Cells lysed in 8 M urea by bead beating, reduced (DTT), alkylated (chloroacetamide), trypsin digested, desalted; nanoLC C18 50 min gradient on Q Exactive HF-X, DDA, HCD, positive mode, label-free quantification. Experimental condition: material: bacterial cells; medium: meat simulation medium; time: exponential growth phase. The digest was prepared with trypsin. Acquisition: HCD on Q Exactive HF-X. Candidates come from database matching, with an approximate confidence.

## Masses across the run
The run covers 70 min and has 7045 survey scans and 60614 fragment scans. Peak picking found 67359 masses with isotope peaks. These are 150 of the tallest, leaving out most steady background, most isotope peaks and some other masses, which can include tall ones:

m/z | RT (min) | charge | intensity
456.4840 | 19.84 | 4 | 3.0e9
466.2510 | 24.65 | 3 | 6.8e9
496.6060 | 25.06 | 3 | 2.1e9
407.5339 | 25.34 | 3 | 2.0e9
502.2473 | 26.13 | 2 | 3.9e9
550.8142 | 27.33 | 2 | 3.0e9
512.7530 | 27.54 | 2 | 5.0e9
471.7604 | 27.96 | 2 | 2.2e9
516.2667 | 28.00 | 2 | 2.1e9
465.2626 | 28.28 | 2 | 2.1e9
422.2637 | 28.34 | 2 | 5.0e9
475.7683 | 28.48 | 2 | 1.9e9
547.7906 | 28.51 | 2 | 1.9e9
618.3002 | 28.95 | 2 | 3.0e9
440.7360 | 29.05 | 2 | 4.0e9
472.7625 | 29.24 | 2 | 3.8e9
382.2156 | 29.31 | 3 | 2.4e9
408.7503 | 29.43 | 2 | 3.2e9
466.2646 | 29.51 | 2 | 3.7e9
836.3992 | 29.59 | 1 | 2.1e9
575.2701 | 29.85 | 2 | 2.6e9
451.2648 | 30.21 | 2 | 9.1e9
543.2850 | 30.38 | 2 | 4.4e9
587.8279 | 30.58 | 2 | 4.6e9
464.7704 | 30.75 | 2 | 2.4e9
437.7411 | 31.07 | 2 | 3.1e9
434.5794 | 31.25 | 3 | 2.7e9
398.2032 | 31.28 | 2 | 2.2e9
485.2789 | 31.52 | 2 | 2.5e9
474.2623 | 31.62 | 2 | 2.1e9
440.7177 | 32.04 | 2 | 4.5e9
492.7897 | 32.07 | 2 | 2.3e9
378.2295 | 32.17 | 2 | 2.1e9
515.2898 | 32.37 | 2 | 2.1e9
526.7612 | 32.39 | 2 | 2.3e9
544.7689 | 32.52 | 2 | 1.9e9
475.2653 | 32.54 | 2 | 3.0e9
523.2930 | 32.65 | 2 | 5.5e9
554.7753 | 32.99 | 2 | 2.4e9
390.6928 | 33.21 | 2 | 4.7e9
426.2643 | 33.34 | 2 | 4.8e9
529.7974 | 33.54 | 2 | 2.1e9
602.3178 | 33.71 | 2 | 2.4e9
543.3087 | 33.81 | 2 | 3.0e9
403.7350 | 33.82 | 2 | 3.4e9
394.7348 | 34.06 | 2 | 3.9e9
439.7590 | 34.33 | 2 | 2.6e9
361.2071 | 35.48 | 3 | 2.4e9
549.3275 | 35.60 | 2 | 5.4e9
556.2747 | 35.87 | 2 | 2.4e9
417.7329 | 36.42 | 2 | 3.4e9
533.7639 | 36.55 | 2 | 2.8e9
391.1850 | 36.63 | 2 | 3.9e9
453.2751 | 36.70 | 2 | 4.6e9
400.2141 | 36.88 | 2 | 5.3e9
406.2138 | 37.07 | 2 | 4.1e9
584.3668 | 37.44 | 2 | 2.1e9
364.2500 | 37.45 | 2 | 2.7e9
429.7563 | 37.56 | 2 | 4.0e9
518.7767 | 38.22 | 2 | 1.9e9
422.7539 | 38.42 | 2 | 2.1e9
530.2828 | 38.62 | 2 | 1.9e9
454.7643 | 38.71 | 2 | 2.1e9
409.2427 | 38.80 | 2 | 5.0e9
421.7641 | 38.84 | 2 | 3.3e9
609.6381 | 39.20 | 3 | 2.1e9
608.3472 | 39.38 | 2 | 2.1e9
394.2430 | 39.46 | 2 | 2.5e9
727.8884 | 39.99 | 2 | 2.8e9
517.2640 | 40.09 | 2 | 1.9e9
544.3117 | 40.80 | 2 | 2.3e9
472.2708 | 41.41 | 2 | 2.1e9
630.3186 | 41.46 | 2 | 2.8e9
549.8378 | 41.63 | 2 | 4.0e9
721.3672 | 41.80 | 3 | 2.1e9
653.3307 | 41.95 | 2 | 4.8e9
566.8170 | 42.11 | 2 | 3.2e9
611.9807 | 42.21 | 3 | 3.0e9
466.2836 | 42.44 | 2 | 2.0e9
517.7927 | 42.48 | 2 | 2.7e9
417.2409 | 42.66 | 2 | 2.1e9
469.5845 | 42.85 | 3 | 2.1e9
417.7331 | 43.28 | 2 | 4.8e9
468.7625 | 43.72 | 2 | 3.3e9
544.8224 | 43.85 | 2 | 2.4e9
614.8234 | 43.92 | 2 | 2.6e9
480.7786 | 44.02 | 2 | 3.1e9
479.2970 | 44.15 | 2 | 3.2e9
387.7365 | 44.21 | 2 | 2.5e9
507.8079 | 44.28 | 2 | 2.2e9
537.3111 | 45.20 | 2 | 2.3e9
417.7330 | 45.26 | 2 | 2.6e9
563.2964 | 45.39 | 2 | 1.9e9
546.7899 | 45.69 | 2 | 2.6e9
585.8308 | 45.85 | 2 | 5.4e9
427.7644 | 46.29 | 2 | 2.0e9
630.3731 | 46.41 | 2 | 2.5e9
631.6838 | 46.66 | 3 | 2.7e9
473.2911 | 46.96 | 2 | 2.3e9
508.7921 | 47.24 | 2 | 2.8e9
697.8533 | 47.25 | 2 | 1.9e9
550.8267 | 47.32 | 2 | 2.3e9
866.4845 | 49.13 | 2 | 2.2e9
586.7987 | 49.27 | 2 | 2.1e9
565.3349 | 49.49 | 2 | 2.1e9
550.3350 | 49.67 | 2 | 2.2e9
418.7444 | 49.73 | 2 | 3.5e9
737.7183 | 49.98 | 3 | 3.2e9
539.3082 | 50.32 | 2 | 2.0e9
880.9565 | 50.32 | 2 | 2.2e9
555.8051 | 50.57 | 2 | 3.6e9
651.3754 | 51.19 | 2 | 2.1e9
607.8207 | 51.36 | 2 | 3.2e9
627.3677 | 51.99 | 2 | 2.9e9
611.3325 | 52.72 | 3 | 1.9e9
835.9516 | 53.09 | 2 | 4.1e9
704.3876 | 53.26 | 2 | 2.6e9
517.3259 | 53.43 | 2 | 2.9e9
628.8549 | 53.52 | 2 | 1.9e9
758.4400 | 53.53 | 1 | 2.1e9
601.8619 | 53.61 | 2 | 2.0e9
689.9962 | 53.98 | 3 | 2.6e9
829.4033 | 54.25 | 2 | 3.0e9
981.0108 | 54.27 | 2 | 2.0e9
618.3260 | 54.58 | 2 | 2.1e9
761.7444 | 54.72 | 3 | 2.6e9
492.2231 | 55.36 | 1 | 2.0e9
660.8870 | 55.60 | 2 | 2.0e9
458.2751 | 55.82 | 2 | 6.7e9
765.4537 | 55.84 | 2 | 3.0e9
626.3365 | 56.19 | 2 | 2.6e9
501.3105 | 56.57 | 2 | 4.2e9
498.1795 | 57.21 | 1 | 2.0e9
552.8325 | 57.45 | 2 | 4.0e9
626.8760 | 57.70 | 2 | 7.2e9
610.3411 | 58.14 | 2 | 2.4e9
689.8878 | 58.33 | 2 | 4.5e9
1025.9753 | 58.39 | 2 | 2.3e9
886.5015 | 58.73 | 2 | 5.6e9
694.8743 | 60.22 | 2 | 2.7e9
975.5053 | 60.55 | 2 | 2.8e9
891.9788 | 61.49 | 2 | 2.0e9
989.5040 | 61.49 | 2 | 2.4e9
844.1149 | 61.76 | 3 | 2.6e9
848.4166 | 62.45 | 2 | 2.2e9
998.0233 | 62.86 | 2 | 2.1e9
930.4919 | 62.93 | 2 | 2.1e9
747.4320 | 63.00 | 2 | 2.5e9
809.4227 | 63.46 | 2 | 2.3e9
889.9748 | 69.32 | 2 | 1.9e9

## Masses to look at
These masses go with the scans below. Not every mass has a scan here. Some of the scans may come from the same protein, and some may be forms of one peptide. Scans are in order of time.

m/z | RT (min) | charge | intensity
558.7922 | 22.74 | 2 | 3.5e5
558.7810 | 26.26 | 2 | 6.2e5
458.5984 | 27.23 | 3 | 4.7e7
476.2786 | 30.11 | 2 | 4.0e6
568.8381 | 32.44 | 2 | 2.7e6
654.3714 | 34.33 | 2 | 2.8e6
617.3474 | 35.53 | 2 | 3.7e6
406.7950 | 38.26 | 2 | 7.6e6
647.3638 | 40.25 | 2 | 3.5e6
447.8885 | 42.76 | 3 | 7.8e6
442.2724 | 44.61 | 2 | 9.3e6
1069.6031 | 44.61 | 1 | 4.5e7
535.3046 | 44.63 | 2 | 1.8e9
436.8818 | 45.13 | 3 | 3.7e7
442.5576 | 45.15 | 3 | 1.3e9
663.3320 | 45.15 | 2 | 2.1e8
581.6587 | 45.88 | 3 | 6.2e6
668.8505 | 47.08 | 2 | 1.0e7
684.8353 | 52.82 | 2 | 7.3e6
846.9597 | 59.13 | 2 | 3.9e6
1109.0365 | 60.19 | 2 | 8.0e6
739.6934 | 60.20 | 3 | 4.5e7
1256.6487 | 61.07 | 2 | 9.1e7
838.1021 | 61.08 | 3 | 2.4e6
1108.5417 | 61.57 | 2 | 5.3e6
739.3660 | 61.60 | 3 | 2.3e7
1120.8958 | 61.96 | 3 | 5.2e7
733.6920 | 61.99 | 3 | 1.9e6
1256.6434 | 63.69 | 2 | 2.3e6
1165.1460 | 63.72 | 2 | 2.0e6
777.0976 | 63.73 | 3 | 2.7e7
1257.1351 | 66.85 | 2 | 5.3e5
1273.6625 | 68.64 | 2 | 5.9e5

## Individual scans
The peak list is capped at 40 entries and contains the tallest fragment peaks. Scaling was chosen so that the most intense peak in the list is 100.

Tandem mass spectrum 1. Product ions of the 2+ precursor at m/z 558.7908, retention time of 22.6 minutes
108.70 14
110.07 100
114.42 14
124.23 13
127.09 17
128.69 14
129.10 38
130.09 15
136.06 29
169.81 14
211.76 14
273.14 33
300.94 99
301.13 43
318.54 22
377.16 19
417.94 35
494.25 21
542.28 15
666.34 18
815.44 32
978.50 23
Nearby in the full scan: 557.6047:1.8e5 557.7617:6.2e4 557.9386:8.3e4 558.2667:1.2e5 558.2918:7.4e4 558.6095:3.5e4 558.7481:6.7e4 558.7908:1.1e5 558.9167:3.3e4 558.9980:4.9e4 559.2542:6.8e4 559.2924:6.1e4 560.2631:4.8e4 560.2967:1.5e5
Annotation:
- 815.44: y8
- 978.50: y9 +Y
- 301.13: b2 +HY
- 542.28: b5 +GAL
- 129.10: y1-18
- 130.09: y1-17
- 273.14: a2
- 110.07: Imm-H
Assignment: HYGALQGQNK isolated at M+1
Match confidence: 80%
Alternatives: nothing close
Source protein: 2,3-bisphosphoglycerate-dependent phosphoglycerate mutase (gpmA, A0A9Q3SWX6), if the peptide is right

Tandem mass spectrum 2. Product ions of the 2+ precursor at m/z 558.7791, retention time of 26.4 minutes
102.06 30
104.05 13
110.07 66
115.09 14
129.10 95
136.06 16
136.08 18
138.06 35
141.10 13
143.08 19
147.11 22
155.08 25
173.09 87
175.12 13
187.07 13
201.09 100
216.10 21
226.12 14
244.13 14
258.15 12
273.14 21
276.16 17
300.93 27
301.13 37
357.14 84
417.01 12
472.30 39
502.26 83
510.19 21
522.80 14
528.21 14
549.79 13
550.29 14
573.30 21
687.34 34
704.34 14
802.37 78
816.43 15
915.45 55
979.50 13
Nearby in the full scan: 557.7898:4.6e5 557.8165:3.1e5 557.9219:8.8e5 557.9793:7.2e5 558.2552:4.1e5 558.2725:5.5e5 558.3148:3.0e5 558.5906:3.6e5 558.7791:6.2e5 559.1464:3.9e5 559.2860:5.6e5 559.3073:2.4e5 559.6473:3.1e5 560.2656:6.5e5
Annotation:
- 147.11: y1 +K
- 816.43: y8
- 979.50: y9 +Y
- 301.13: b2 +HY
- 129.10: y1-18
- 273.14: a2
- 110.07: Imm-H
- 136.08: Imm-Y
Assignment: HYGALQGQN[Deamidated]K
Match confidence: 20%
Alternatives: HYGALQ[Deamidated]GQNK (10%)
The doubt is over which residue is modified.
Source protein: 2,3-bisphosphoglycerate-dependent phosphoglycerate mutase (gpmA, A0A9Q3SWX6), if the peptide is right

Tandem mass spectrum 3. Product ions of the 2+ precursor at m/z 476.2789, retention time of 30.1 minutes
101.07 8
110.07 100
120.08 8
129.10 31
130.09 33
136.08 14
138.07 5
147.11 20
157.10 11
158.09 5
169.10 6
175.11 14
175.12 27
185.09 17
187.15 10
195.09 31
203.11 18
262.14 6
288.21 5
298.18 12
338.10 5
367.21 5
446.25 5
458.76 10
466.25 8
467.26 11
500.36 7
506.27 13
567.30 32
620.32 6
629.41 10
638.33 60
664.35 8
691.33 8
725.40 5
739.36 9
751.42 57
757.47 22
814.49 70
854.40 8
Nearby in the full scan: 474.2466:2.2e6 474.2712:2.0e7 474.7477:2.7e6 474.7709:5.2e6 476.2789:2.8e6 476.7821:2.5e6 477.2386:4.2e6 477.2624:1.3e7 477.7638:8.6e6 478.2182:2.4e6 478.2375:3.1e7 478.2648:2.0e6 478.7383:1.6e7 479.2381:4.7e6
Annotation:
- 175.12: y1 +R
- 288.21: y2 +I
- 500.36: y4 +IV
- 664.35: b6
- 158.09: y1-17
- 101.07: a1
- 467.26: prec-18^2
- 110.07: Imm-H
Assignment: QADHIVIR
Match confidence: 90%
Alternatives: nothing close
Source protein: ABC transporter permease (RAK27_16515, A0AAW9KDQ1, Carnobacterium maltaromaticum)

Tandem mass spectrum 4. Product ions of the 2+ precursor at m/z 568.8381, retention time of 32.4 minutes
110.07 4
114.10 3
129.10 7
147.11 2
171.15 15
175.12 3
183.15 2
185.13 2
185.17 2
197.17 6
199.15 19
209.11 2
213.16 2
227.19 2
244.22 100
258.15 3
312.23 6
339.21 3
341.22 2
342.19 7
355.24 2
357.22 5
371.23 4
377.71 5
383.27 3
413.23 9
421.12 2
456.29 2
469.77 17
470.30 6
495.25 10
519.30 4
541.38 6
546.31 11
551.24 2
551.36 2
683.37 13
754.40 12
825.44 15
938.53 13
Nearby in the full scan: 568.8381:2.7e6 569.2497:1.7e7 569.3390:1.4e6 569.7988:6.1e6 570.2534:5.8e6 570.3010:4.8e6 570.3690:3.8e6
Annotation:
- 175.12: y1 +R
- 546.31: y5
- 683.37: y6 +H
- 342.19: y6^2
- 754.40: y7 +A
- 377.71: y7^2
- 825.44: y8 +A
- 413.23: y8^2
- 938.53: y9 +I
- 469.77: y9^2
- 519.30: y10^2 +V
- 199.15: b2 +VV
- 312.23: b3 +I
- 383.27: b4 +A
- 171.15: a2
- 185.13: int. IA
- 185.17: int. VI-28
- 209.11: int. AH
- 213.16: int. VI
- 110.07: Imm-H
Assignment: VVIAAHGNSLR
Match confidence: 99%
Alternatives: nothing close
Source protein: 2,3-bisphosphoglycerate-dependent phosphoglycerate mutase (gpmA, A0A9Q3SWX6)

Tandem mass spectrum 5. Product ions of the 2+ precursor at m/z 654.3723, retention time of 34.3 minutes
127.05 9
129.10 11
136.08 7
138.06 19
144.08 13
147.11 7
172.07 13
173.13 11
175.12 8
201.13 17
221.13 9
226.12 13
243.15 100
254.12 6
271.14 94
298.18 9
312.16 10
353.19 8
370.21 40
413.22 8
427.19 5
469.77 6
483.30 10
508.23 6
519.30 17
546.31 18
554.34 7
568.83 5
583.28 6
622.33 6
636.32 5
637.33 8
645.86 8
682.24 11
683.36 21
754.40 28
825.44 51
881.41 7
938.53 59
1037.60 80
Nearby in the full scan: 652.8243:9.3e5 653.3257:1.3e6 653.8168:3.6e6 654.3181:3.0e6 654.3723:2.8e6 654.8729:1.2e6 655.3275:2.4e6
Relative to scan 4, this peptide measures about 171.07 Da heavier. Shared peaks include scan 4's y5, y6, y7, y8, y8^2, y9, y9^2 and y10^2. Moved by the same mass: scan 4's b2 to 370.21 (b3 here), b3 to 483.30 (b4 here), b4 to 554.34 (b5 here).
Annotation:
- 175.12: y1 +R
- 546.31: y5
- 683.36: y6 +H
- 754.40: y7 +A
- 825.44: y8 +A
- 413.22: y8^2
- 938.53: y9 +I
- 469.77: y9^2
- 1037.60: y10 +V
- 519.30: y10^2
- 568.83: y11^2 +V
- 172.07: b1 +[Carbamidomethyl]-N
- 271.14: b2 +V
- 370.21: b3 +V
- 483.30: b4 +I
- 554.34: b5 +A
- 254.12: b2-17
- 353.19: b3-17
- 144.08: a1
- 243.15: a2
- 645.86: prec-17^2
- 173.13: int. SL-28
- 201.13: int. SL
Assignment: [Carbamidomethyl]-NVVIAAHGNSLR
Match confidence: 80%
Alternatives: nothing close
Source protein: 2,3-bisphosphoglycerate-dependent phosphoglycerate mutase (gpmA, A0A9Q3SWX6), if the peptide is right

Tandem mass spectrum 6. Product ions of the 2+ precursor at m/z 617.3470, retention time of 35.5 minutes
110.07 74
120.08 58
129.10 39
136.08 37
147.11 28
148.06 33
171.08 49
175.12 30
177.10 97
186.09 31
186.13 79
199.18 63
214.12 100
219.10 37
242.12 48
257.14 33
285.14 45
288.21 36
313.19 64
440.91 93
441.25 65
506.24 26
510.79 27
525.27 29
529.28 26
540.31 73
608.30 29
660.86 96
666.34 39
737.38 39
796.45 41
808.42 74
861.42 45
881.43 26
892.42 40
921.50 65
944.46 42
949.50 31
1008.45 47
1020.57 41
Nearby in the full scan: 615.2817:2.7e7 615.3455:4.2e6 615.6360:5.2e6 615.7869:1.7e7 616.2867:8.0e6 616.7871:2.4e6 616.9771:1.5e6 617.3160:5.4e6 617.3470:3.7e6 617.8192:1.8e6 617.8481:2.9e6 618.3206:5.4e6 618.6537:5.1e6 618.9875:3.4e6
Annotation:
- 175.12: y1 +R
- 288.21: y2 +L
- 529.28: y5 +GN[Ammonia-loss]S
- 666.34: y6 +H
- 737.38: y7 +A
- 808.42: y8 +A
- 921.50: y9 +I
- 1020.57: y10 +V
- 510.79: y10^2
- 214.12: b2 +NV
- 313.19: b3 +V
- 186.13: a2
- 110.07: Imm-H
Assignment: NVVIAAHGN[Ammonia-loss]SLR
Match confidence: 70%
Alternatives: nothing close
Source protein: 2,3-bisphosphoglycerate-dependent phosphoglycerate mutase (gpmA, A0A9Q3SWX6), if the peptide is right

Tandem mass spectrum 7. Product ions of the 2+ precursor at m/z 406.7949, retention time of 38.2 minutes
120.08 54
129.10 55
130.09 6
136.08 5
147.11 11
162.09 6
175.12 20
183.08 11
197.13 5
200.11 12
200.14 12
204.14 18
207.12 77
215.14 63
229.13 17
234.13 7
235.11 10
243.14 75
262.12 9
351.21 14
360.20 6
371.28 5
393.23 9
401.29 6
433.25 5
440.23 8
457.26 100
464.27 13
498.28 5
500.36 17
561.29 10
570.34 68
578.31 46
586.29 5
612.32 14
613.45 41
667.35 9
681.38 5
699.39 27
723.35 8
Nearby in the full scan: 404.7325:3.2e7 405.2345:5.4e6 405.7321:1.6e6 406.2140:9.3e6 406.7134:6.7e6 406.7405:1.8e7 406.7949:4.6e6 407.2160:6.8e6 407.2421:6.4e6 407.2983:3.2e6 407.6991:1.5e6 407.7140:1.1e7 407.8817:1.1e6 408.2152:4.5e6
Annotation:
- 175.12: y1 +R
- 401.29: y3 +LI
- 500.36: y4 +V
- 613.45: y5 +L
- 371.28: y6^2 +K
- 200.14: b2 +AK
Assignment: AKLVLIR
Match confidence: 85%
Alternatives: nothing close
Source protein: 2,3-bisphosphoglycerate-dependent phosphoglycerate mutase (gpmA, A0A9Q3SWX6)

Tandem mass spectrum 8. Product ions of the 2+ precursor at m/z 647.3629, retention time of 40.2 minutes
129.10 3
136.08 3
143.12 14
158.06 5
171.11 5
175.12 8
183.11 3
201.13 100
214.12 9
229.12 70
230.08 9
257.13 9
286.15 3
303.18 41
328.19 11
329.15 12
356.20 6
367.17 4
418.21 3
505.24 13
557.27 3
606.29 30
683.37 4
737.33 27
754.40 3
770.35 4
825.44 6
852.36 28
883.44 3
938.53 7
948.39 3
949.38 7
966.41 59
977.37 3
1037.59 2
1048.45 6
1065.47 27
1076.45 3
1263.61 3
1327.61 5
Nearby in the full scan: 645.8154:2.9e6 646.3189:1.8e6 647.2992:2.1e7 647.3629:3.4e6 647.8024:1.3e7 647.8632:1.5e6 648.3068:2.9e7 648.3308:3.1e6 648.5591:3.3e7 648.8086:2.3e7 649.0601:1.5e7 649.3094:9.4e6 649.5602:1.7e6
Annotation:
- 175.12: y1 +R
- 683.37: y6
- 754.40: y7 +A
- 825.44: y8 +A
- 938.53: y9 +I
- 1037.59: y10 +V
- 158.06: b1 +[Carbamyl]-N
- 257.13: b2 +V
- 356.20: b3 +V
Assignment: [Carbamyl]-NVVIAAHGNSLR
Match confidence: 40%
Alternatives: nothing close
Source protein: 2,3-bisphosphoglycerate-dependent phosphoglycerate mutase (gpmA, A0A9Q3SWX6), if the peptide is right

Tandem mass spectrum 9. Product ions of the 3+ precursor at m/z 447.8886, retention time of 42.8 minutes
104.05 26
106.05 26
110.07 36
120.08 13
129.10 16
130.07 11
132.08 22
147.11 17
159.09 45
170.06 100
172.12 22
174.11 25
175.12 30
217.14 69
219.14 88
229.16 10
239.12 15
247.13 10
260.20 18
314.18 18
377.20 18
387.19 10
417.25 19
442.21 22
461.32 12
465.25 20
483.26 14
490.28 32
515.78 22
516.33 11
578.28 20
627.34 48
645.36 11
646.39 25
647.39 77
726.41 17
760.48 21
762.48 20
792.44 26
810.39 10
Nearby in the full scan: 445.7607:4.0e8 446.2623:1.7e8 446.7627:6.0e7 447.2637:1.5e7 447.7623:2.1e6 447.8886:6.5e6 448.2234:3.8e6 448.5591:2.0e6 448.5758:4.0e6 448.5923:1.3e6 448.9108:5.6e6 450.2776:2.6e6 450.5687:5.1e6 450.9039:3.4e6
Annotation:
- 175.12: y1 +R
- 377.20: y2 +W[Oxidation]
- 490.28: y3 +I
- 627.34: y4 +H
- 314.18: y4^2
- 726.41: y5 +V
- 578.28: y9^2
- 483.26: y7-18^2
- 442.21: prec-17^3
- 110.07: Imm-H
- 159.09: Imm-W
Assignment: WGDEQVHIW[Oxidation]R
Match confidence: 90%
Alternatives: nothing close
Source protein: 2,3-bisphosphoglycerate-dependent phosphoglycerate mutase (gpmA, A0A9Q3SWX6)

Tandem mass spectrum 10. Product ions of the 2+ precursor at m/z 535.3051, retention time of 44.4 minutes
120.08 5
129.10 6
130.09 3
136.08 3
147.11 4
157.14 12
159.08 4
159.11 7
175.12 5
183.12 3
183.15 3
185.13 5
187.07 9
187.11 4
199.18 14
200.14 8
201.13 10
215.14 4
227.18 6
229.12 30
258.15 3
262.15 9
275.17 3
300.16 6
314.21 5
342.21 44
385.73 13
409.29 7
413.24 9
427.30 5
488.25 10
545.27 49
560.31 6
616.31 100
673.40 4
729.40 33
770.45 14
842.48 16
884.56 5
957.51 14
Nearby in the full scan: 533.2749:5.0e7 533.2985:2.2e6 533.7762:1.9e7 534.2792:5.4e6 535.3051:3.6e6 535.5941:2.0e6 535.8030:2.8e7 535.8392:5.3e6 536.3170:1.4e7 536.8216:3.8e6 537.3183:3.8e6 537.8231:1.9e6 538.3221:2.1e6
Annotation:
- 147.11: y1 +K
- 560.31: y5
- 673.40: y6 +L
- 770.45: y7 +P
- 385.73: y7^2
- 187.07: b2 +GE
- 300.16: b3 +L
- 129.10: y1-18
- 130.09: y1-17
- 159.08: a2
Assignment: GELPLGENLK
Match confidence: 90%
Alternatives: nothing close
Source protein: 2,3-bisphosphoglycerate-dependent phosphoglycerate mutase (gpmA, A0A9Q3SWX6)
Probably co-isolated: IDLIAGPESR (2+, m/z 535.80): y1 175.12, b2 229.12, y2 262.15, b3 342.21, y4 488.25, y5 545.27, y6 616.31, y7 729.40, y8 842.48, y9 957.51

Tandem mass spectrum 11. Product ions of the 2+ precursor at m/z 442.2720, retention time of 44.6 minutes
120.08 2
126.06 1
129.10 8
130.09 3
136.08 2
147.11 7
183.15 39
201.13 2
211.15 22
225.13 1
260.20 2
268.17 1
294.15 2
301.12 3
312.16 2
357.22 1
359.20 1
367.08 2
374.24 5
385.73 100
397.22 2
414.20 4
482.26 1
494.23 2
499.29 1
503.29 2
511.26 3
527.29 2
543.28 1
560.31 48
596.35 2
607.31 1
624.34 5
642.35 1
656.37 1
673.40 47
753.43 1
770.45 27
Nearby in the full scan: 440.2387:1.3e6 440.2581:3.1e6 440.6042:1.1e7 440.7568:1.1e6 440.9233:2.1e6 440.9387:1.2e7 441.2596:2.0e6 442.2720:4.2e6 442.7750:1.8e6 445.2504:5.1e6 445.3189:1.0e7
Against scan 10, the neutral mass is about 186.07 Da lighter. The two peak together, so the shorter may have broken off the longer in the ion source. Shared peaks include that scan's y1, y5, y6, y7 and y7^2.
Annotation:
- 147.11: y1 +K
- 260.20: y2 +L
- 374.24: y3 +N
- 503.29: y4 +E
- 560.31: y5 +G
- 673.40: y6 +L
- 770.45: y7 +P
- 385.73: y7^2
- 211.15: b2 +LP
- 624.34: b6
- 129.10: y1-18
- 130.09: y1-17
- 357.22: y3-17
- 543.28: y5-17
- 656.37: y6-17
- 753.43: y7-17
- 607.31: b6-17
- 183.15: a2
- 596.35: a6
- 268.17: int. PLG
- 301.12: int. GEN
- 397.22: int. PLGE
- 414.20: int. LGEN
- 511.26: int. PLGEN
Assignment: LPLGENLK
Match confidence: 99%
Alternatives: nothing close
Source protein: 2,3-bisphosphoglycerate-dependent phosphoglycerate mutase (gpmA, A0A9Q3SWX6)

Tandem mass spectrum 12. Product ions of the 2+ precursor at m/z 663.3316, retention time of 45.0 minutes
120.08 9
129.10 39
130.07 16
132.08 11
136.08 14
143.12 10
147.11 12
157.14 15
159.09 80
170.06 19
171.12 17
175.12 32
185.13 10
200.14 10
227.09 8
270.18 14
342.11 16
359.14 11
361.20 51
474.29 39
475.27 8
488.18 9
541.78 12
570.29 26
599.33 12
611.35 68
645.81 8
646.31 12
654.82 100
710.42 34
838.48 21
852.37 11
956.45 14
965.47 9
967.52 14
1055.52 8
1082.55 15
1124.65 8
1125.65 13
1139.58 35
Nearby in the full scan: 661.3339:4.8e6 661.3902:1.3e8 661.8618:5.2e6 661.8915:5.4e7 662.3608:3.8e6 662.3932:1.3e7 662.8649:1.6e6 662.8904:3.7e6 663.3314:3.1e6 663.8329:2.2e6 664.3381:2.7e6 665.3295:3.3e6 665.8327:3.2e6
Against scan 9, the neutral mass is about 16.00 Da lighter. Shared peaks include that scan's y1. Moved by the same mass, divided by the ion's charge: scan 9's y2 to 361.20, y3 to 474.29, y4 to 611.35, y5 to 710.42, y9^2 to 570.29.
Annotation:
- 175.12: y1 +R
- 361.20: y2 +W
- 474.29: y3 +I
- 611.35: y4 +H
- 710.42: y5 +V
- 838.48: y6 +Q
- 967.52: y7 +E
- 1082.55: y8 +D
- 541.78: y8^2
- 1139.58: y9 +G
- 570.29: y9^2
- 359.14: b3 +WGD
- 488.18: b4 +E
- 852.37: b7 +QVH
- 965.47: b8 +I
- 654.82: prec-17^2
- 159.09: Imm-W
Assignment: WGDEQVHIWR
Match confidence: 99%
Alternatives: nothing close
Source protein: 2,3-bisphosphoglycerate-dependent phosphoglycerate mutase (gpmA, A0A9Q3SWX6)

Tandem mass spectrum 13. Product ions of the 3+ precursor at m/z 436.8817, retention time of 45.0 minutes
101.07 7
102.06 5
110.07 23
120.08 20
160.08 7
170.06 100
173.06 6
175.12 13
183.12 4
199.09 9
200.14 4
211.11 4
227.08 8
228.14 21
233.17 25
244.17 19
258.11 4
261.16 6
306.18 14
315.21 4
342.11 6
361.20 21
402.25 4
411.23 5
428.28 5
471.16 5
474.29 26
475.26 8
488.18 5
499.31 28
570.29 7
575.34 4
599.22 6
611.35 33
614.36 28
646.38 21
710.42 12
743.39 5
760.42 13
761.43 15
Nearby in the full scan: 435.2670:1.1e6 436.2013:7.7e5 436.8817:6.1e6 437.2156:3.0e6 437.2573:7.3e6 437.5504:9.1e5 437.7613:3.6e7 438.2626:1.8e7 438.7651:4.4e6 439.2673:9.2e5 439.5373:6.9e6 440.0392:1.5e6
Annotation: none made
Assignment: not identified

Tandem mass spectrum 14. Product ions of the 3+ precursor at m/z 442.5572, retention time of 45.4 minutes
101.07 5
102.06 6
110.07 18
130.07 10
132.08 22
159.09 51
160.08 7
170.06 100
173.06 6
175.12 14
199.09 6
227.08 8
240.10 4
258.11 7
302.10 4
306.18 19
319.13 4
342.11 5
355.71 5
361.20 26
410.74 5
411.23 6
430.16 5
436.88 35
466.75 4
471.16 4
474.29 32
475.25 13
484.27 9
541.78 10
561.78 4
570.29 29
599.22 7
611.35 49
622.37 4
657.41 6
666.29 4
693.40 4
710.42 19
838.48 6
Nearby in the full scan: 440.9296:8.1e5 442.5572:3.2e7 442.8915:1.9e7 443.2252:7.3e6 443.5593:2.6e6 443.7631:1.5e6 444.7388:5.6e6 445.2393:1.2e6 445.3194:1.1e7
Same neutral mass as scan 12, at another charge and at about the same time. The peaks in common include that scan's y1, y2, y3, y4, y5, y6, y8^2 and y9^2.
Annotation:
- 175.12: y1 +R
- 361.20: y2 +W
- 474.29: y3 +I
- 611.35: y4 +H
- 306.18: y4^2
- 710.42: y5 +V
- 355.71: y5^2
- 838.48: y6 +Q
- 484.27: y7^2 +E
- 541.78: y8^2 +D
- 570.29: y9^2 +G
- 693.40: y5-17
- 411.23: y6-17^2
- 561.78: y9-17^2
- 599.22: b5-17
- 436.88: prec-17^3
- 173.06: int. GD
- 240.10: int. EQ-18
- 258.11: int. EQ
- 302.10: int. GDE
- 430.16: int. GDEQ
- 101.07: Imm-Q
- 102.06: Imm-E
- 110.07: Imm-H
- 159.09: Imm-W
Assignment: WGDEQVHIWR
Match confidence: 99%
Alternatives: nothing close
Source protein: 2,3-bisphosphoglycerate-dependent phosphoglycerate mutase (gpmA, A0A9Q3SWX6)

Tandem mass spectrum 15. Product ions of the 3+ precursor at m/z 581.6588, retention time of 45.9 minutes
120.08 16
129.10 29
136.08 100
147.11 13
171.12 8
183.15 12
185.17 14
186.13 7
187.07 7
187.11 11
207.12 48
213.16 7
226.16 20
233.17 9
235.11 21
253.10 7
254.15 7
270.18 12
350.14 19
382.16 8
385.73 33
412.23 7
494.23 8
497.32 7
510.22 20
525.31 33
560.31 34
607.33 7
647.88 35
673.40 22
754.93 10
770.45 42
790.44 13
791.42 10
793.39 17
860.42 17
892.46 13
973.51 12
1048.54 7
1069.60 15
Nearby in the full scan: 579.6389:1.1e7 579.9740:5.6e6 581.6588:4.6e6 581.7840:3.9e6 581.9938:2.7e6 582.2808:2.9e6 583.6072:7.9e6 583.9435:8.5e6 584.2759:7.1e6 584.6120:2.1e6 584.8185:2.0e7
Relative to scan 10, the neutral mass is about 673.36 Da heavier. Recurring here: scan 10's y1, y5, y6, y7 and y7^2. Moved by the same mass: that scan's b2 to 860.42 (b8 here), b3 to 973.51 (b9 here).
Annotation:
- 147.11: y1 +K
- 560.31: y5
- 673.40: y6 +L
- 770.45: y7 +P
- 385.73: y7^2
- 1069.60: y10 +GEL
- 647.88: y12^2 +PK
- 754.93: y14^2 +DV
- 235.11: b2 +YA
- 350.14: b3 +D
- 860.42: b8
- 973.51: b9 +L
- 129.10: y1-18
- 207.12: a2
- 171.12: int. LG
- 186.13: int. KG
- 187.07: int. AD
- 226.16: int. PK
- 412.23: int. PKGE
- 525.31: int. PKGEL
- 136.08: Imm-Y
Assignment: YADVPKGELPLGENLK
Match confidence: 99%
Alternatives: nothing close
Source protein: 2,3-bisphosphoglycerate-dependent phosphoglycerate mutase (gpmA, A0A9Q3SWX6)

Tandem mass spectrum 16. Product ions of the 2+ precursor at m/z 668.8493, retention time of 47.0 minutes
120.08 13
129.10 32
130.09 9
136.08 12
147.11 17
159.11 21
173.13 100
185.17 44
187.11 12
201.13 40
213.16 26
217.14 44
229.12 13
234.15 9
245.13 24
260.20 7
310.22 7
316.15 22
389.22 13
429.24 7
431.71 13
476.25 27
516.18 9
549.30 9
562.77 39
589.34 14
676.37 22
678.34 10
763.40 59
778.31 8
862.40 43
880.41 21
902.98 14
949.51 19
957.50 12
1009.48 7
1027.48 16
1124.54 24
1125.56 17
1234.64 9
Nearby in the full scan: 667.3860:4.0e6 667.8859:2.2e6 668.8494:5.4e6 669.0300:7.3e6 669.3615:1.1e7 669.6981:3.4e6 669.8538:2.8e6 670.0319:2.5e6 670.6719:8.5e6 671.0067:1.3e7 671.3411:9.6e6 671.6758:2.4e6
Annotation:
- 147.11: y1 +K
- 234.15: y2 +S
- 549.30: y5 +SDI
- 678.34: y6 +E
- 880.41: y7 +W[Oxidation]
- 1027.48: y8 +F
- 1124.54: y9 +P
- 562.77: y9^2
- 213.16: b2 +VL
- 310.22: b3 +P
- 129.10: y1-18
- 130.09: y1-17
- 862.40: y7-18
- 431.71: y7-18^2
- 1009.48: y8-18
- 185.17: a2
- 316.15: int. SDI
- 778.31: int. PFW[Oxidation]ESD
- 120.08: Imm-F
Assignment: VLPFW[Oxidation]ESDISK
Match confidence: 90%
Alternatives: nothing close
Source protein: 2,3-bisphosphoglycerate-dependent phosphoglycerate mutase (gpmA, A0A9Q3SWX6)

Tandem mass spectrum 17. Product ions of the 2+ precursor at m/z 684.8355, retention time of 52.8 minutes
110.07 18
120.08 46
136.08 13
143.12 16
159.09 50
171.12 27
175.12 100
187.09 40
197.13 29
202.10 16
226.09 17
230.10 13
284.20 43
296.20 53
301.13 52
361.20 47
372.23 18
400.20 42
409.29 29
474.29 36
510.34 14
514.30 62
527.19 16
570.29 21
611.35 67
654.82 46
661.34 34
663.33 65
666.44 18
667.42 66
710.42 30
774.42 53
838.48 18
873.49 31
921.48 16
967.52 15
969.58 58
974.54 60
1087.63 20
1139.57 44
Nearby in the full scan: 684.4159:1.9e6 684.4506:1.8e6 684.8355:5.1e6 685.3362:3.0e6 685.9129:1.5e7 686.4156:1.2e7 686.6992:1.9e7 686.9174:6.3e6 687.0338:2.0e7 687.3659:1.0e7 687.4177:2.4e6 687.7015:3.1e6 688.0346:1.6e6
Compared with scan 14, this peptide measures about 43.01 Da heavier. The peaks in common include that scan's y1, y2, y3, y4, y5, y6 and y9^2.
Annotation:
- 175.12: y1 +R
- 361.20: y2 +W
- 474.29: y3 +I
- 611.35: y4 +H
- 710.42: y5 +V
- 838.48: y6 +Q
- 967.52: y7 +E
- 1139.57: y9 +GD
- 570.29: y9^2
- 230.10: b1 +[Carbamyl]-W
- 202.10: a1
- 110.07: Imm-H
- 159.09: Imm-W
Assignment: [Carbamyl]-WGDEQVHIWR
Match confidence: 90%
Alternatives: nothing close
Source protein: 2,3-bisphosphoglycerate-dependent phosphoglycerate mutase (gpmA, A0A9Q3SWX6)

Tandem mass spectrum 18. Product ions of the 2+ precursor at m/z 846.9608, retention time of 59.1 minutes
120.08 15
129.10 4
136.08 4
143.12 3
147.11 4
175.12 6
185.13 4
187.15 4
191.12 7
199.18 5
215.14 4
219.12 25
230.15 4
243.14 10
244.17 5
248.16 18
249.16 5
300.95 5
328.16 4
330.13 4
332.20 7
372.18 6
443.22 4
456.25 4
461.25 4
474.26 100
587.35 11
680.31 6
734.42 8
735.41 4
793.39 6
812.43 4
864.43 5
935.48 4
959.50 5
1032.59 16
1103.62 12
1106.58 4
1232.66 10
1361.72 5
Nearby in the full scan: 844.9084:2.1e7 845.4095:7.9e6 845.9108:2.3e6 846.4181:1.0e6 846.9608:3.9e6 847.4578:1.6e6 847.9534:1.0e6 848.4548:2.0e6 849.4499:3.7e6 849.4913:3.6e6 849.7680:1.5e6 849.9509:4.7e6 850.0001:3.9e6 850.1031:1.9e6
Annotation:
- 147.11: y1 +K
- 248.16: y2 +T
- 474.26: y4 +PE
- 587.35: y5 +I
- 734.42: y6 +F
- 1032.59: y9 +GQL
- 1103.62: y10 +A
- 1232.66: y11 +E
- 1361.72: y12 +E
- 219.12: b2 +FA
- 332.20: b3 +L
- 461.25: b4 +E
- 959.50: b9
- 129.10: y1-18
- 230.15: y2-18
- 456.25: y4-18
- 191.12: a2
- 185.13: int. AL
- 215.14: int. LE-28
- 243.14: int. LE
- 328.16: int. PET
- 330.13: int. EEA
- 372.18: int. LEE
- 443.22: int. ALEE
- 120.08: Imm-F
Assignment: FALEEAGQLFIPETK
Match confidence: 99%
Alternatives: nothing close
Source protein: 2,3-bisphosphoglycerate-dependent phosphoglycerate mutase (gpmA, A0A9Q3SWX6)

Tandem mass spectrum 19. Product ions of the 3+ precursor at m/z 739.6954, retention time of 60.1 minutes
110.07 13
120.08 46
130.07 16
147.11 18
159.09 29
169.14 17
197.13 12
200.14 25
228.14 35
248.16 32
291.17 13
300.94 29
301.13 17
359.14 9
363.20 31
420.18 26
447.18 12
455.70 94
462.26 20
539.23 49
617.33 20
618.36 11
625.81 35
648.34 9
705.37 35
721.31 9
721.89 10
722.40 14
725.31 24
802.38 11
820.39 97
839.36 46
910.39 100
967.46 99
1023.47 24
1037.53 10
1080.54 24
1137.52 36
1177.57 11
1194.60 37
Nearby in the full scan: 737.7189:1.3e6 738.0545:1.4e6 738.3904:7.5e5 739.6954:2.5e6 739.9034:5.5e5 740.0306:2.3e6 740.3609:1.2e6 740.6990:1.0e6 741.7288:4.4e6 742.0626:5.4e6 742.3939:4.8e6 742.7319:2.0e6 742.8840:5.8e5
Annotation:
- 147.11: y1 +K
- 248.16: y2 +T
- 462.26: y4 +VD
- 648.34: y5 +W
- 705.37: y6 +G
- 820.39: y7 +N[Deamidated]
- 967.46: y8 +F
- 1080.54: y9 +L
- 1194.60: y10 +N
- 539.23: b5
- 725.31: b6 +W
- 839.36: b7 +N
- 420.18: b7^2
- 910.39: b8 +A
- 455.70: b8^2
- 1023.47: b9 +L
- 1137.52: b10 +N
- 625.81: b11^2 +L
- 802.38: y7-18
- 1177.57: y10-17
- 447.18: b8-17^2
- 200.14: int. LN-28
- 228.14: int. LN
- 301.13: int. WN
- 359.14: int. N[Deamidated]GW
- 110.07: Imm-H
- 120.08: Imm-F
- 159.09: Imm-W
Assignment: HGQSEWNALNLFN[Deamidated]GWVDTK
Match confidence: 99%
Alternatives: nothing close
Source protein: 2,3-bisphosphoglycerate-dependent phosphoglycerate mutase (gpmA, A0A9Q3SWX6)

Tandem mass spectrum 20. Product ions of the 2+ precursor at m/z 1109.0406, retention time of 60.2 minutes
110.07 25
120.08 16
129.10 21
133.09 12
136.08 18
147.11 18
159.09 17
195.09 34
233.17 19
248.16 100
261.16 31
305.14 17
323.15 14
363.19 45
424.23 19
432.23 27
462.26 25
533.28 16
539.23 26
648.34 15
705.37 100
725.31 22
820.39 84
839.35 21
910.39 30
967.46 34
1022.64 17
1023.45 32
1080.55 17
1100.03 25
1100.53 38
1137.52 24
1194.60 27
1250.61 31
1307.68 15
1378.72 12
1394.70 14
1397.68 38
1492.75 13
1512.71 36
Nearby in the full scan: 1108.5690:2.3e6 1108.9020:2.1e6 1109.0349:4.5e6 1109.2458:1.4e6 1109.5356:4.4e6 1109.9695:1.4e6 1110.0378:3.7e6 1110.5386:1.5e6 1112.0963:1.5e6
The same neutral mass as scan 19, in a different charge state and at about the same time. Recurring here: that scan's y2, y4, y5, y6, y7, y8, y9 and y10.
Annotation:
- 147.11: y1 +K
- 248.16: y2 +T
- 363.19: y3 +D
- 462.26: y4 +V
- 648.34: y5 +W
- 705.37: y6 +G
- 820.39: y7 +N[Deamidated]
- 967.46: y8 +F
- 1080.55: y9 +L
- 1194.60: y10 +N
- 1307.68: y11 +L
- 1378.72: y12 +A
- 1492.75: y13 +N
- 195.09: b2 +HG
- 323.15: b3 +Q
- 539.23: b5 +SE
- 725.31: b6 +W
- 839.35: b7 +N
- 910.39: b8 +A
- 1137.52: b10 +LN
- 1250.61: b11 +L
- 1397.68: b12 +F
- 1512.71: b13 +N[Deamidated]
- 129.10: y1-18
- 305.14: b3-18
- 1100.03: prec-18^2
- 1100.53: prec-17^2
- 233.17: int. LF-28
- 261.16: int. LF
- 110.07: Imm-H
- 120.08: Imm-F
- 159.09: Imm-W
Assignment: HGQSEWNALNLFN[Deamidated]GWVDTK
Match confidence: 99%
Alternatives: nothing close
Source protein: 2,3-bisphosphoglycerate-dependent phosphoglycerate mutase (gpmA, A0A9Q3SWX6)

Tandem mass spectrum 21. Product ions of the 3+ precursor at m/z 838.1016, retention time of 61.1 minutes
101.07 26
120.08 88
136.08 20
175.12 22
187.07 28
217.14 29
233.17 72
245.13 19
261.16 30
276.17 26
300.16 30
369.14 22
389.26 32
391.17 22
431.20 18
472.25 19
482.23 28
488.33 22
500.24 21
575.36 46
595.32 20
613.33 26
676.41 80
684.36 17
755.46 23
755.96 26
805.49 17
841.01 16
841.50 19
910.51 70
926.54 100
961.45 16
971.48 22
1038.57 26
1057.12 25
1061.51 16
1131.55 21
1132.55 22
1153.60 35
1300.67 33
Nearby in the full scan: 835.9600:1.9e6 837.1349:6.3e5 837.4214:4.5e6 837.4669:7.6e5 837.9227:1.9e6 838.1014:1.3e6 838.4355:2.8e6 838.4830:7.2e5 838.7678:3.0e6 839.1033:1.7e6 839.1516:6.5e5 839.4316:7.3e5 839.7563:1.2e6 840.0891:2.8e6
Annotation:
- 175.12: y1 +R
- 276.17: y2 +T
- 389.26: y3 +L
- 488.33: y4 +V
- 575.36: y5 +S
- 676.41: y6 +T
- 910.51: y8 +AY
- 1038.57: y9 +Q
- 1153.60: y10 +D
- 1300.67: y11 +F
- 500.24: b5
- 613.33: b6 +L
- 684.36: b7 +A
- 971.48: b10 +TEG
- 369.14: b4-18
- 482.23: b5-18
- 595.32: b6-18
- 472.25: a5
- 187.07: int. GE
- 300.16: int. GEL
- 391.17: int. QFD
- 101.07: Imm-Q
- 120.08: Imm-F
- 136.08: Imm-Y
Assignment: EAGELLATEGIQFDQAYTSVLTR
Match confidence: 99%
Alternatives: nothing close
Source protein: 2,3-bisphosphoglycerate-dependent phosphoglycerate mutase (gpmA, A0A9Q3SWX6)

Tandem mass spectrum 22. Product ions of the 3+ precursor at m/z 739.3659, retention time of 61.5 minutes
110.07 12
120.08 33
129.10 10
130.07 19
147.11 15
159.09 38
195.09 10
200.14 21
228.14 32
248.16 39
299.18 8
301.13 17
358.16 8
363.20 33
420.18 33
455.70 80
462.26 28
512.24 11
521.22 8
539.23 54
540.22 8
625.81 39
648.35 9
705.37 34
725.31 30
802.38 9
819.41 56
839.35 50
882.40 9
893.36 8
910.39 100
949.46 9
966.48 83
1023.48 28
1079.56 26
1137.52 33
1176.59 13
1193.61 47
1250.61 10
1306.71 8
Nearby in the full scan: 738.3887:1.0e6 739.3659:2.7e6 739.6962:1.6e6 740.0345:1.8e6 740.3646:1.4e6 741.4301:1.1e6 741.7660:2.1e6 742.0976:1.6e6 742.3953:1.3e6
Against scan 19, this peptide measures about 0.99 Da lighter. Shared peaks include scan 19's b9, b10, b11^2, y1, y2, y4, y5 and y6. Moved by the same mass: scan 19's y7 to 819.41, y8 to 966.48, y9 to 1079.56, y10 to 1193.61.
Annotation:
- 147.11: y1 +K
- 248.16: y2 +T
- 462.26: y4 +VD
- 648.35: y5 +W
- 705.37: y6 +G
- 819.41: y7 +N
- 966.48: y8 +F
- 1079.56: y9 +L
- 1193.61: y10 +N
- 195.09: b2 +HG
- 539.23: b5 +QSE
- 725.31: b6 +W
- 839.35: b7 +N
- 420.18: b7^2
- 910.39: b8 +A
- 455.70: b8^2
- 1023.48: b9 +L
- 512.24: b9^2
- 1137.52: b10 +N
- 1250.61: b11 +L
- 625.81: b11^2
- 129.10: y1-18
- 802.38: y7-17
- 949.46: y8-17
- 1176.59: y10-17
- 521.22: b5-18
- 893.36: b8-17
- 882.40: a8
- 200.14: int. LN-28
- 228.14: int. LN
- 299.18: int. NAL
- 301.13: int. WN
- 358.16: int. NGW
- 110.07: Imm-H
- 120.08: Imm-F
- 159.09: Imm-W
Assignment: HGQSEWNALNLFNGWVDTK
Match confidence: 99%
Alternatives: nothing close
Source protein: 2,3-bisphosphoglycerate-dependent phosphoglycerate mutase (gpmA, A0A9Q3SWX6)

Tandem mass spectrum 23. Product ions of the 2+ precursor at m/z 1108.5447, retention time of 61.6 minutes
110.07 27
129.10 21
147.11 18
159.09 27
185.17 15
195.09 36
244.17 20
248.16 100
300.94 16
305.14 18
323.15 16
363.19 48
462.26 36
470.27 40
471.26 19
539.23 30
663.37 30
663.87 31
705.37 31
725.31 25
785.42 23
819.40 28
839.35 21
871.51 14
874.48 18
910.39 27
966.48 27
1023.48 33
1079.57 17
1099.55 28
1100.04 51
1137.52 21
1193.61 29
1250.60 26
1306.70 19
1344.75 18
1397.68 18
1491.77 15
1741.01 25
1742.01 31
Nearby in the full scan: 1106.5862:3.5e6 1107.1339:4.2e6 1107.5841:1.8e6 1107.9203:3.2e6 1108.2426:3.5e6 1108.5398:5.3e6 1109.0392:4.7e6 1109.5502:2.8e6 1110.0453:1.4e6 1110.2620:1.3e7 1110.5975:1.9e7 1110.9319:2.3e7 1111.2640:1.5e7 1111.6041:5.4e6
The same neutral mass as scan 22, at another charge and at about the same time. Shared peaks include scan 22's b11, y1, y2, y4, y6, y8, y9 and y10.
Annotation:
- 147.11: y1 +K
- 248.16: y2 +T
- 363.19: y3 +D
- 462.26: y4 +V
- 705.37: y6 +GW
- 966.48: y8 +FN
- 1079.57: y9 +L
- 1193.61: y10 +N
- 1306.70: y11 +L
- 1491.77: y13 +NA
- 195.09: b2 +HG
- 323.15: b3 +Q
- 539.23: b5 +SE
- 725.31: b6 +W
- 839.35: b7 +N
- 910.39: b8 +A
- 1023.48: b9 +L
- 1137.52: b10 +N
- 1250.60: b11 +L
- 1397.68: b12 +F
- 129.10: y1-18
- 305.14: b3-18
- 1099.55: prec-18^2
- 1100.04: prec-17^2
- 110.07: Imm-H
- 159.09: Imm-W
Assignment: HGQSEWNALNLFNGWVDTK
Match confidence: 99%
Alternatives: nothing close
Source protein: 2,3-bisphosphoglycerate-dependent phosphoglycerate mutase (gpmA, A0A9Q3SWX6)

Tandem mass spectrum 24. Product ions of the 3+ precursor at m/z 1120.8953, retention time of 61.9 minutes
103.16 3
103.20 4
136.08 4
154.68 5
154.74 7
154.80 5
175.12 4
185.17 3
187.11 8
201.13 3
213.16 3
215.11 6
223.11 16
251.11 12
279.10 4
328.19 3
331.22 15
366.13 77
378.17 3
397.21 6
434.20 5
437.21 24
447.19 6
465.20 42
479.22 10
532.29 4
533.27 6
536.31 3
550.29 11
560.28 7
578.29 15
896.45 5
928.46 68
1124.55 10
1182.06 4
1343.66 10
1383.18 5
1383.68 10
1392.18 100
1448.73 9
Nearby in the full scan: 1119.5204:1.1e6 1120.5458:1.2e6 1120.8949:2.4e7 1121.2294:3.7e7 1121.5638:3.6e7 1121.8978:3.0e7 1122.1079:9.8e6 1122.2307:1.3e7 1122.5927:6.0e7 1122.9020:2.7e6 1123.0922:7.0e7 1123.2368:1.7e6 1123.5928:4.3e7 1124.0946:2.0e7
Annotation:
- 175.12: y1 +R
- 331.22: y2 +R
- 1124.55: y19^2
- 1182.06: y20^2 +D
- 1343.66: y23^2 +PLL
- 1392.18: y24^2 +P
- 1448.73: y25^2 +L
- 251.11: b2 +SY
- 366.13: b3 +D
- 465.20: b4 +V
- 578.29: b5 +L
- 1383.18: y24-18^2
- 1383.68: y24-17^2
- 447.19: b4-18
- 560.28: b5-18
- 223.11: a2
- 437.21: a4
- 550.29: a5
- 185.17: int. VL-28
- 187.11: int. DV-28
- 201.13: int. TV
- 213.16: int. VL
- 215.11: int. DV
- 279.10: int. YD
- 328.19: int. DVL
- 378.17: int. YDV
- 479.22: int. LDSY
- 536.31: int. PPLLD
- 136.08: Imm-Y
Assignment: SYDVLPPLLDSYEETVEVQGTTYPAFDRR
Match confidence: 90%
Alternatives: nothing close
Source protein: 2,3-bisphosphoglycerate-dependent phosphoglycerate mutase (gpmA, A0A9Q3SWX6)

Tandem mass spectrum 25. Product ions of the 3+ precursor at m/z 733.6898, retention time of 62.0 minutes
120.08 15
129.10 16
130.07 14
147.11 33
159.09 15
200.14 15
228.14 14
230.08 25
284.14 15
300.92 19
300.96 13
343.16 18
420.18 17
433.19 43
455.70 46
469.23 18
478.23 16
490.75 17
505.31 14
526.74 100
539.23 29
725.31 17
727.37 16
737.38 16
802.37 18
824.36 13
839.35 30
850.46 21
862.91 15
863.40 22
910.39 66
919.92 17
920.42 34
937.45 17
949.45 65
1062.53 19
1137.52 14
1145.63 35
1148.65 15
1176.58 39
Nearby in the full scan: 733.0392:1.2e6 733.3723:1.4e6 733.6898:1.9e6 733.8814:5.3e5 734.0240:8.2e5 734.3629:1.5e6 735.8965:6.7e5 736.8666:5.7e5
Compared with scan 23, this peptide measures about 17.03 Da lighter. Shared peaks include scan 23's b5, b6, b7, b8, b10 and y1. Shifted by that mass: scan 23's y8 to 949.45, y9 to 1062.53, y10 to 1176.58.
Annotation:
- 147.11: y1 +K
- 802.37: y7
- 949.45: y8 +F
- 1062.53: y9 +L
- 1176.58: y10 +N
- 539.23: b5
- 725.31: b6 +W
- 839.35: b7 +N
- 420.18: b7^2
- 910.39: b8 +A
- 455.70: b8^2
- 1137.52: b10 +LN
- 129.10: y1-18
- 200.14: int. LN-28
- 228.14: int. LN
- 120.08: Imm-F
- 159.09: Imm-W
Assignment: HGQSEWNALNLFN[Ammonia-loss]GWVDTK
Match confidence: 65%
Alternatives: nothing close
Source protein: 2,3-bisphosphoglycerate-dependent phosphoglycerate mutase (gpmA, A0A9Q3SWX6), if the peptide is right

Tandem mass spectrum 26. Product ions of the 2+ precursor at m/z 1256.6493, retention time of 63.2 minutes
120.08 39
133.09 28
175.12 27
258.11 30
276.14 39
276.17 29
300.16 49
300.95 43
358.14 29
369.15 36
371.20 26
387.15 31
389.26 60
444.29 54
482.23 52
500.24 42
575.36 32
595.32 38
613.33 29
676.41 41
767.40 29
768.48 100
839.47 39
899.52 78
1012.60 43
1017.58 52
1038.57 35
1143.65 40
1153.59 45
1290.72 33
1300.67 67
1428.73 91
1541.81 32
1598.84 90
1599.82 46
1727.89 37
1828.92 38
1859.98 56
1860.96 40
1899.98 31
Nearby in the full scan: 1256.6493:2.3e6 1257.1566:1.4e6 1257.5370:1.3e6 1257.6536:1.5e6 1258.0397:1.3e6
The same neutral mass as scan 21, at another charge, but 2 min later. Shared peaks include scan 21's y1, y2, y3, y5, y6, y9, y10 and y11.
Annotation:
- 175.12: y1 +R
- 276.17: y2 +T
- 389.26: y3 +L
- 575.36: y5 +SV
- 676.41: y6 +T
- 839.47: y7 +Y
- 1038.57: y9 +QA
- 1153.59: y10 +D
- 1300.67: y11 +F
- 1428.73: y12 +Q
- 1541.81: y13 +I
- 1598.84: y14 +G
- 1727.89: y15 +E
- 1828.92: y16 +T
- 1899.98: y17 +A
- 258.11: b3 +EAG
- 387.15: b4 +E
- 500.24: b5 +L
- 613.33: b6 +L
- 369.15: b4-18
- 482.23: b5-18
- 595.32: b6-18
- 767.40: b8-18
- 276.14: int. QF
- 300.16: int. GEL
- 371.20: int. AGEL
- 120.08: Imm-F
Assignment: EAGELLATEGIQFDQAYTSVLTR
Match confidence: 99%
Alternatives: nothing close
Source protein: 2,3-bisphosphoglycerate-dependent phosphoglycerate mutase (gpmA, A0A9Q3SWX6)

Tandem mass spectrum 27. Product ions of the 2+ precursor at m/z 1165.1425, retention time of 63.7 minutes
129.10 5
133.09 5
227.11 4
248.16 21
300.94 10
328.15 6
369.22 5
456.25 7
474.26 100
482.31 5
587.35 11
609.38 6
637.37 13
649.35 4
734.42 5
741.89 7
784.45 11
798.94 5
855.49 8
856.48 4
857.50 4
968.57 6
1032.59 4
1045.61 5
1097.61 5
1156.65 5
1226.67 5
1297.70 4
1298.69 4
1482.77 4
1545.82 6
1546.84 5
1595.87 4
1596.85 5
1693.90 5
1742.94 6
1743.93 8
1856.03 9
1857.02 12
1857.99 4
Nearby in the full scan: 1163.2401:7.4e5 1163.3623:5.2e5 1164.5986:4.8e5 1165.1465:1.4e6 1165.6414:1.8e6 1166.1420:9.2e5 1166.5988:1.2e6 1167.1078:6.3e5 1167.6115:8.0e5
Against scan 18, the neutral mass is about 636.36 Da heavier. Recurring here: scan 18's y2, y4, y5, y6 and y9. Moved by the same mass: scan 18's b2 to 855.49 (b8 here), b3 to 968.57 (b9 here), b4 to 1097.61 (b10 here), b9 to 1595.87 (b15 here).
Annotation:
- 248.16: y2 +TK
- 474.26: y4 +PE
- 587.35: y5 +I
- 734.42: y6 +F
- 1032.59: y9 +GQL
- 637.37: b6
- 784.45: b7 +F
- 855.49: b8 +A
- 968.57: b9 +L
- 1097.61: b10 +E
- 1226.67: b11 +E
- 1297.70: b12 +A
- 649.35: b12^2
- 1482.77: b14 +GQ
- 741.89: b14^2
- 1595.87: b15 +L
- 1742.94: b16 +F
- 1856.03: b17 +I
- 129.10: y1-18
- 456.25: y4-18
- 369.22: b4-18
- 482.31: b5-18
- 609.38: a6
- 227.11: int. PE
- 328.15: int. PET
- 1743.93: b16 M+1
- 1857.02: b17 M+1
Assignment: AITTLHFALEEAGQLFIPETK
Match confidence: 99%
Alternatives: nothing close
Source protein: 2,3-bisphosphoglycerate-dependent phosphoglycerate mutase (gpmA, A0A9Q3SWX6)

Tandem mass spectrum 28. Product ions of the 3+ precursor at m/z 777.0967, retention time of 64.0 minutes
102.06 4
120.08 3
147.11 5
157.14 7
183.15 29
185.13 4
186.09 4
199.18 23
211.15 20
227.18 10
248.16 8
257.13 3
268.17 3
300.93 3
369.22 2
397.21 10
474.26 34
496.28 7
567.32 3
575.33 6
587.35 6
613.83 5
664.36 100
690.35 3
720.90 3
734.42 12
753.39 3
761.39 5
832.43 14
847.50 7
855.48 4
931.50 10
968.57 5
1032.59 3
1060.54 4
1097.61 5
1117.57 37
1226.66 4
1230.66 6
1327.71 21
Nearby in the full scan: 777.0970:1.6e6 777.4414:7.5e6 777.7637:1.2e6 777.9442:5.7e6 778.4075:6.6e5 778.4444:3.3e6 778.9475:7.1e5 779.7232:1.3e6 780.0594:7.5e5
The same neutral mass as scan 27, at another charge and at about the same time. The peaks in common include that scan's b9, b10, b11, y2, y4, y5, y6 and y9.
Annotation:
- 147.11: y1 +K
- 248.16: y2 +T
- 474.26: y4 +PE
- 587.35: y5 +I
- 734.42: y6 +F
- 847.50: y7 +L
- 1032.59: y9 +GQ
- 185.13: b2 +AI
- 855.48: b8
- 968.57: b9 +L
- 1097.61: b10 +E
- 1226.66: b11 +E
- 613.83: b11^2
- 268.17: b3-18
- 369.22: b4-18
- 157.14: a2
- 257.13: int. AGQ
- 102.06: Imm-E
- 120.08: Imm-F
Assignment: AITTLHFALEEAGQLFIPETK
Match confidence: 99%
Alternatives: nothing close
Source protein: 2,3-bisphosphoglycerate-dependent phosphoglycerate mutase (gpmA, A0A9Q3SWX6)
Probably co-isolated: IIPIGEVAADWLEK (2+, m/z 777.44): b2 227.18, y4 575.33, y5 690.35, y6 761.39, y7 832.43, y8 931.50, y9 1060.54, y10 1117.57, y11 1230.66, y12 1327.71

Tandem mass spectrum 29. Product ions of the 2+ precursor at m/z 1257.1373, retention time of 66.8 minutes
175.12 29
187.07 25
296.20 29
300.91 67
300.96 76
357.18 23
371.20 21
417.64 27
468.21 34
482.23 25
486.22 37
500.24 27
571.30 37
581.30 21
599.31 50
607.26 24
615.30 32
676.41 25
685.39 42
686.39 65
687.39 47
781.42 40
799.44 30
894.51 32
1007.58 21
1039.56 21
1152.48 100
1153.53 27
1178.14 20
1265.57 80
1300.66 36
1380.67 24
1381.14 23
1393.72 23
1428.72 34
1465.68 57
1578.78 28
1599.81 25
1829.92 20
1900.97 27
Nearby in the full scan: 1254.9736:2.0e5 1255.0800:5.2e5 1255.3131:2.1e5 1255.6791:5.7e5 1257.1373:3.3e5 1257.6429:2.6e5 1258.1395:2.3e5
Annotation:
- 175.12: y1 +R
- 676.41: y6
- 1300.66: y11
- 1599.81: y14 +GIQ[Deamidated]
- 1829.92: y16 +TE
- 1900.97: y17 +A
- 500.24: b5
- 482.23: b5-18
Assignment: EAGELLATEGIQ[Deamidated]FDQAYTSVLTR
Match confidence: 40%
Alternatives: EAGELLATEGIQFDQ[Deamidated]AYTSVLTR (35%)
The doubt is over which residue is modified.
Source protein: 2,3-bisphosphoglycerate-dependent phosphoglycerate mutase (gpmA, A0A9Q3SWX6), if the peptide is right

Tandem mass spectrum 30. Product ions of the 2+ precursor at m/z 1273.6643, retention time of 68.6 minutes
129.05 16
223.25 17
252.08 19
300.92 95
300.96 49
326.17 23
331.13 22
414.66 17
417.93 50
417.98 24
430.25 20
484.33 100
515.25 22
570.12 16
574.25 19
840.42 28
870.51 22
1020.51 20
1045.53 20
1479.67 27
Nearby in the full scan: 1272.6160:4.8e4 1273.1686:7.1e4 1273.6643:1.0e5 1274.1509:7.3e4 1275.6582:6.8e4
Annotation: none made
Assignment: not identified

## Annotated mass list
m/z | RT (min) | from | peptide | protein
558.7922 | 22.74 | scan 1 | HYGALQGQNK isolated at M+1 (uncertain) | gpmA, if the peptide is right
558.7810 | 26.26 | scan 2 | HYGALQGQN[Deamidated]K (only a guess) | gpmA, if the peptide is right
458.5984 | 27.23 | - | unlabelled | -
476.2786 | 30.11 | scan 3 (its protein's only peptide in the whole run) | QADHIVIR | ABC transporter permease (A0AAW9KDQ1) (rests on one peptide)
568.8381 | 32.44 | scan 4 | VVIAAHGNSLR | gpmA
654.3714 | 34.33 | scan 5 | [Carbamidomethyl]-NVVIAAHGNSLR (uncertain) | gpmA, if the peptide is right
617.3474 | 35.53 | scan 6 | NVVIAAHGN[Ammonia-loss]SLR (uncertain) | gpmA, if the peptide is right
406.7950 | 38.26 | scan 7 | AKLVLIR | gpmA
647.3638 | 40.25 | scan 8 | [Carbamyl]-NVVIAAHGNSLR (only a guess) | gpmA, if the peptide is right
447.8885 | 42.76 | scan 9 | WGDEQVHIW[Oxidation]R | gpmA
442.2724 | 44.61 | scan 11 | LPLGENLK | gpmA
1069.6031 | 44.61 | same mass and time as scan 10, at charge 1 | GELPLGENLK | gpmA
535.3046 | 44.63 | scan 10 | GELPLGENLK | gpmA
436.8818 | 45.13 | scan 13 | unlabelled | -
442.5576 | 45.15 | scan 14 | WGDEQVHIWR | gpmA
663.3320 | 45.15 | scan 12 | WGDEQVHIWR | gpmA
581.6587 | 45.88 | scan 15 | YADVPKGELPLGENLK | gpmA
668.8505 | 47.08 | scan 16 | VLPFW[Oxidation]ESDISK | gpmA
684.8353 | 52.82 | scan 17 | [Carbamyl]-WGDEQVHIWR | gpmA
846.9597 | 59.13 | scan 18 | FALEEAGQLFIPETK | gpmA
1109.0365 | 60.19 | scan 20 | HGQSEWNALNLFN[Deamidated]GWVDTK | gpmA
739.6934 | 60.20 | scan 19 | HGQSEWNALNLFN[Deamidated]GWVDTK | gpmA
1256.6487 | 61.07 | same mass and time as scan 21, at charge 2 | EAGELLATEGIQFDQAYTSVLTR | gpmA
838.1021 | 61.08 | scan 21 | EAGELLATEGIQFDQAYTSVLTR | gpmA
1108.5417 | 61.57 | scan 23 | HGQSEWNALNLFNGWVDTK | gpmA
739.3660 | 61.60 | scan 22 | HGQSEWNALNLFNGWVDTK | gpmA
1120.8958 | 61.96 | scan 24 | SYDVLPPLLDSYEETVEVQGTTYPAFDRR | gpmA
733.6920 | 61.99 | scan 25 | HGQSEWNALNLFN[Ammonia-loss]GWVDTK (uncertain) | gpmA, if the peptide is right
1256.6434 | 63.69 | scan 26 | EAGELLATEGIQFDQAYTSVLTR | gpmA
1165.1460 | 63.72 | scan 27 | AITTLHFALEEAGQLFIPETK | gpmA
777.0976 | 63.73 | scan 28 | AITTLHFALEEAGQLFIPETK | gpmA
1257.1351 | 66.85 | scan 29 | EAGELLATEGIQ[Deamidated]FDQAYTSVLTR (only a guess) | gpmA, if the peptide is right
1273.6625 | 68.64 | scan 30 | unlabelled | -

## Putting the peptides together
- Scans 4, 7, 9, 10, 11, 12, 14, 15, 16, 17, 18, 19, 20, 21, 22, 23, 24, 26, 27 and 28: 12 peptides of 2,3-bisphosphoglycerate-dependent phosphoglycerate mutase (gpmA, A0A9Q3SWX6). These scans cover residues 2-27, 38-81, 105-114, 116-160, 166-176 and 184-194 of its 237 residues. Scans 1, 2, 5, 6, 8, 25 and 29 may belong here too.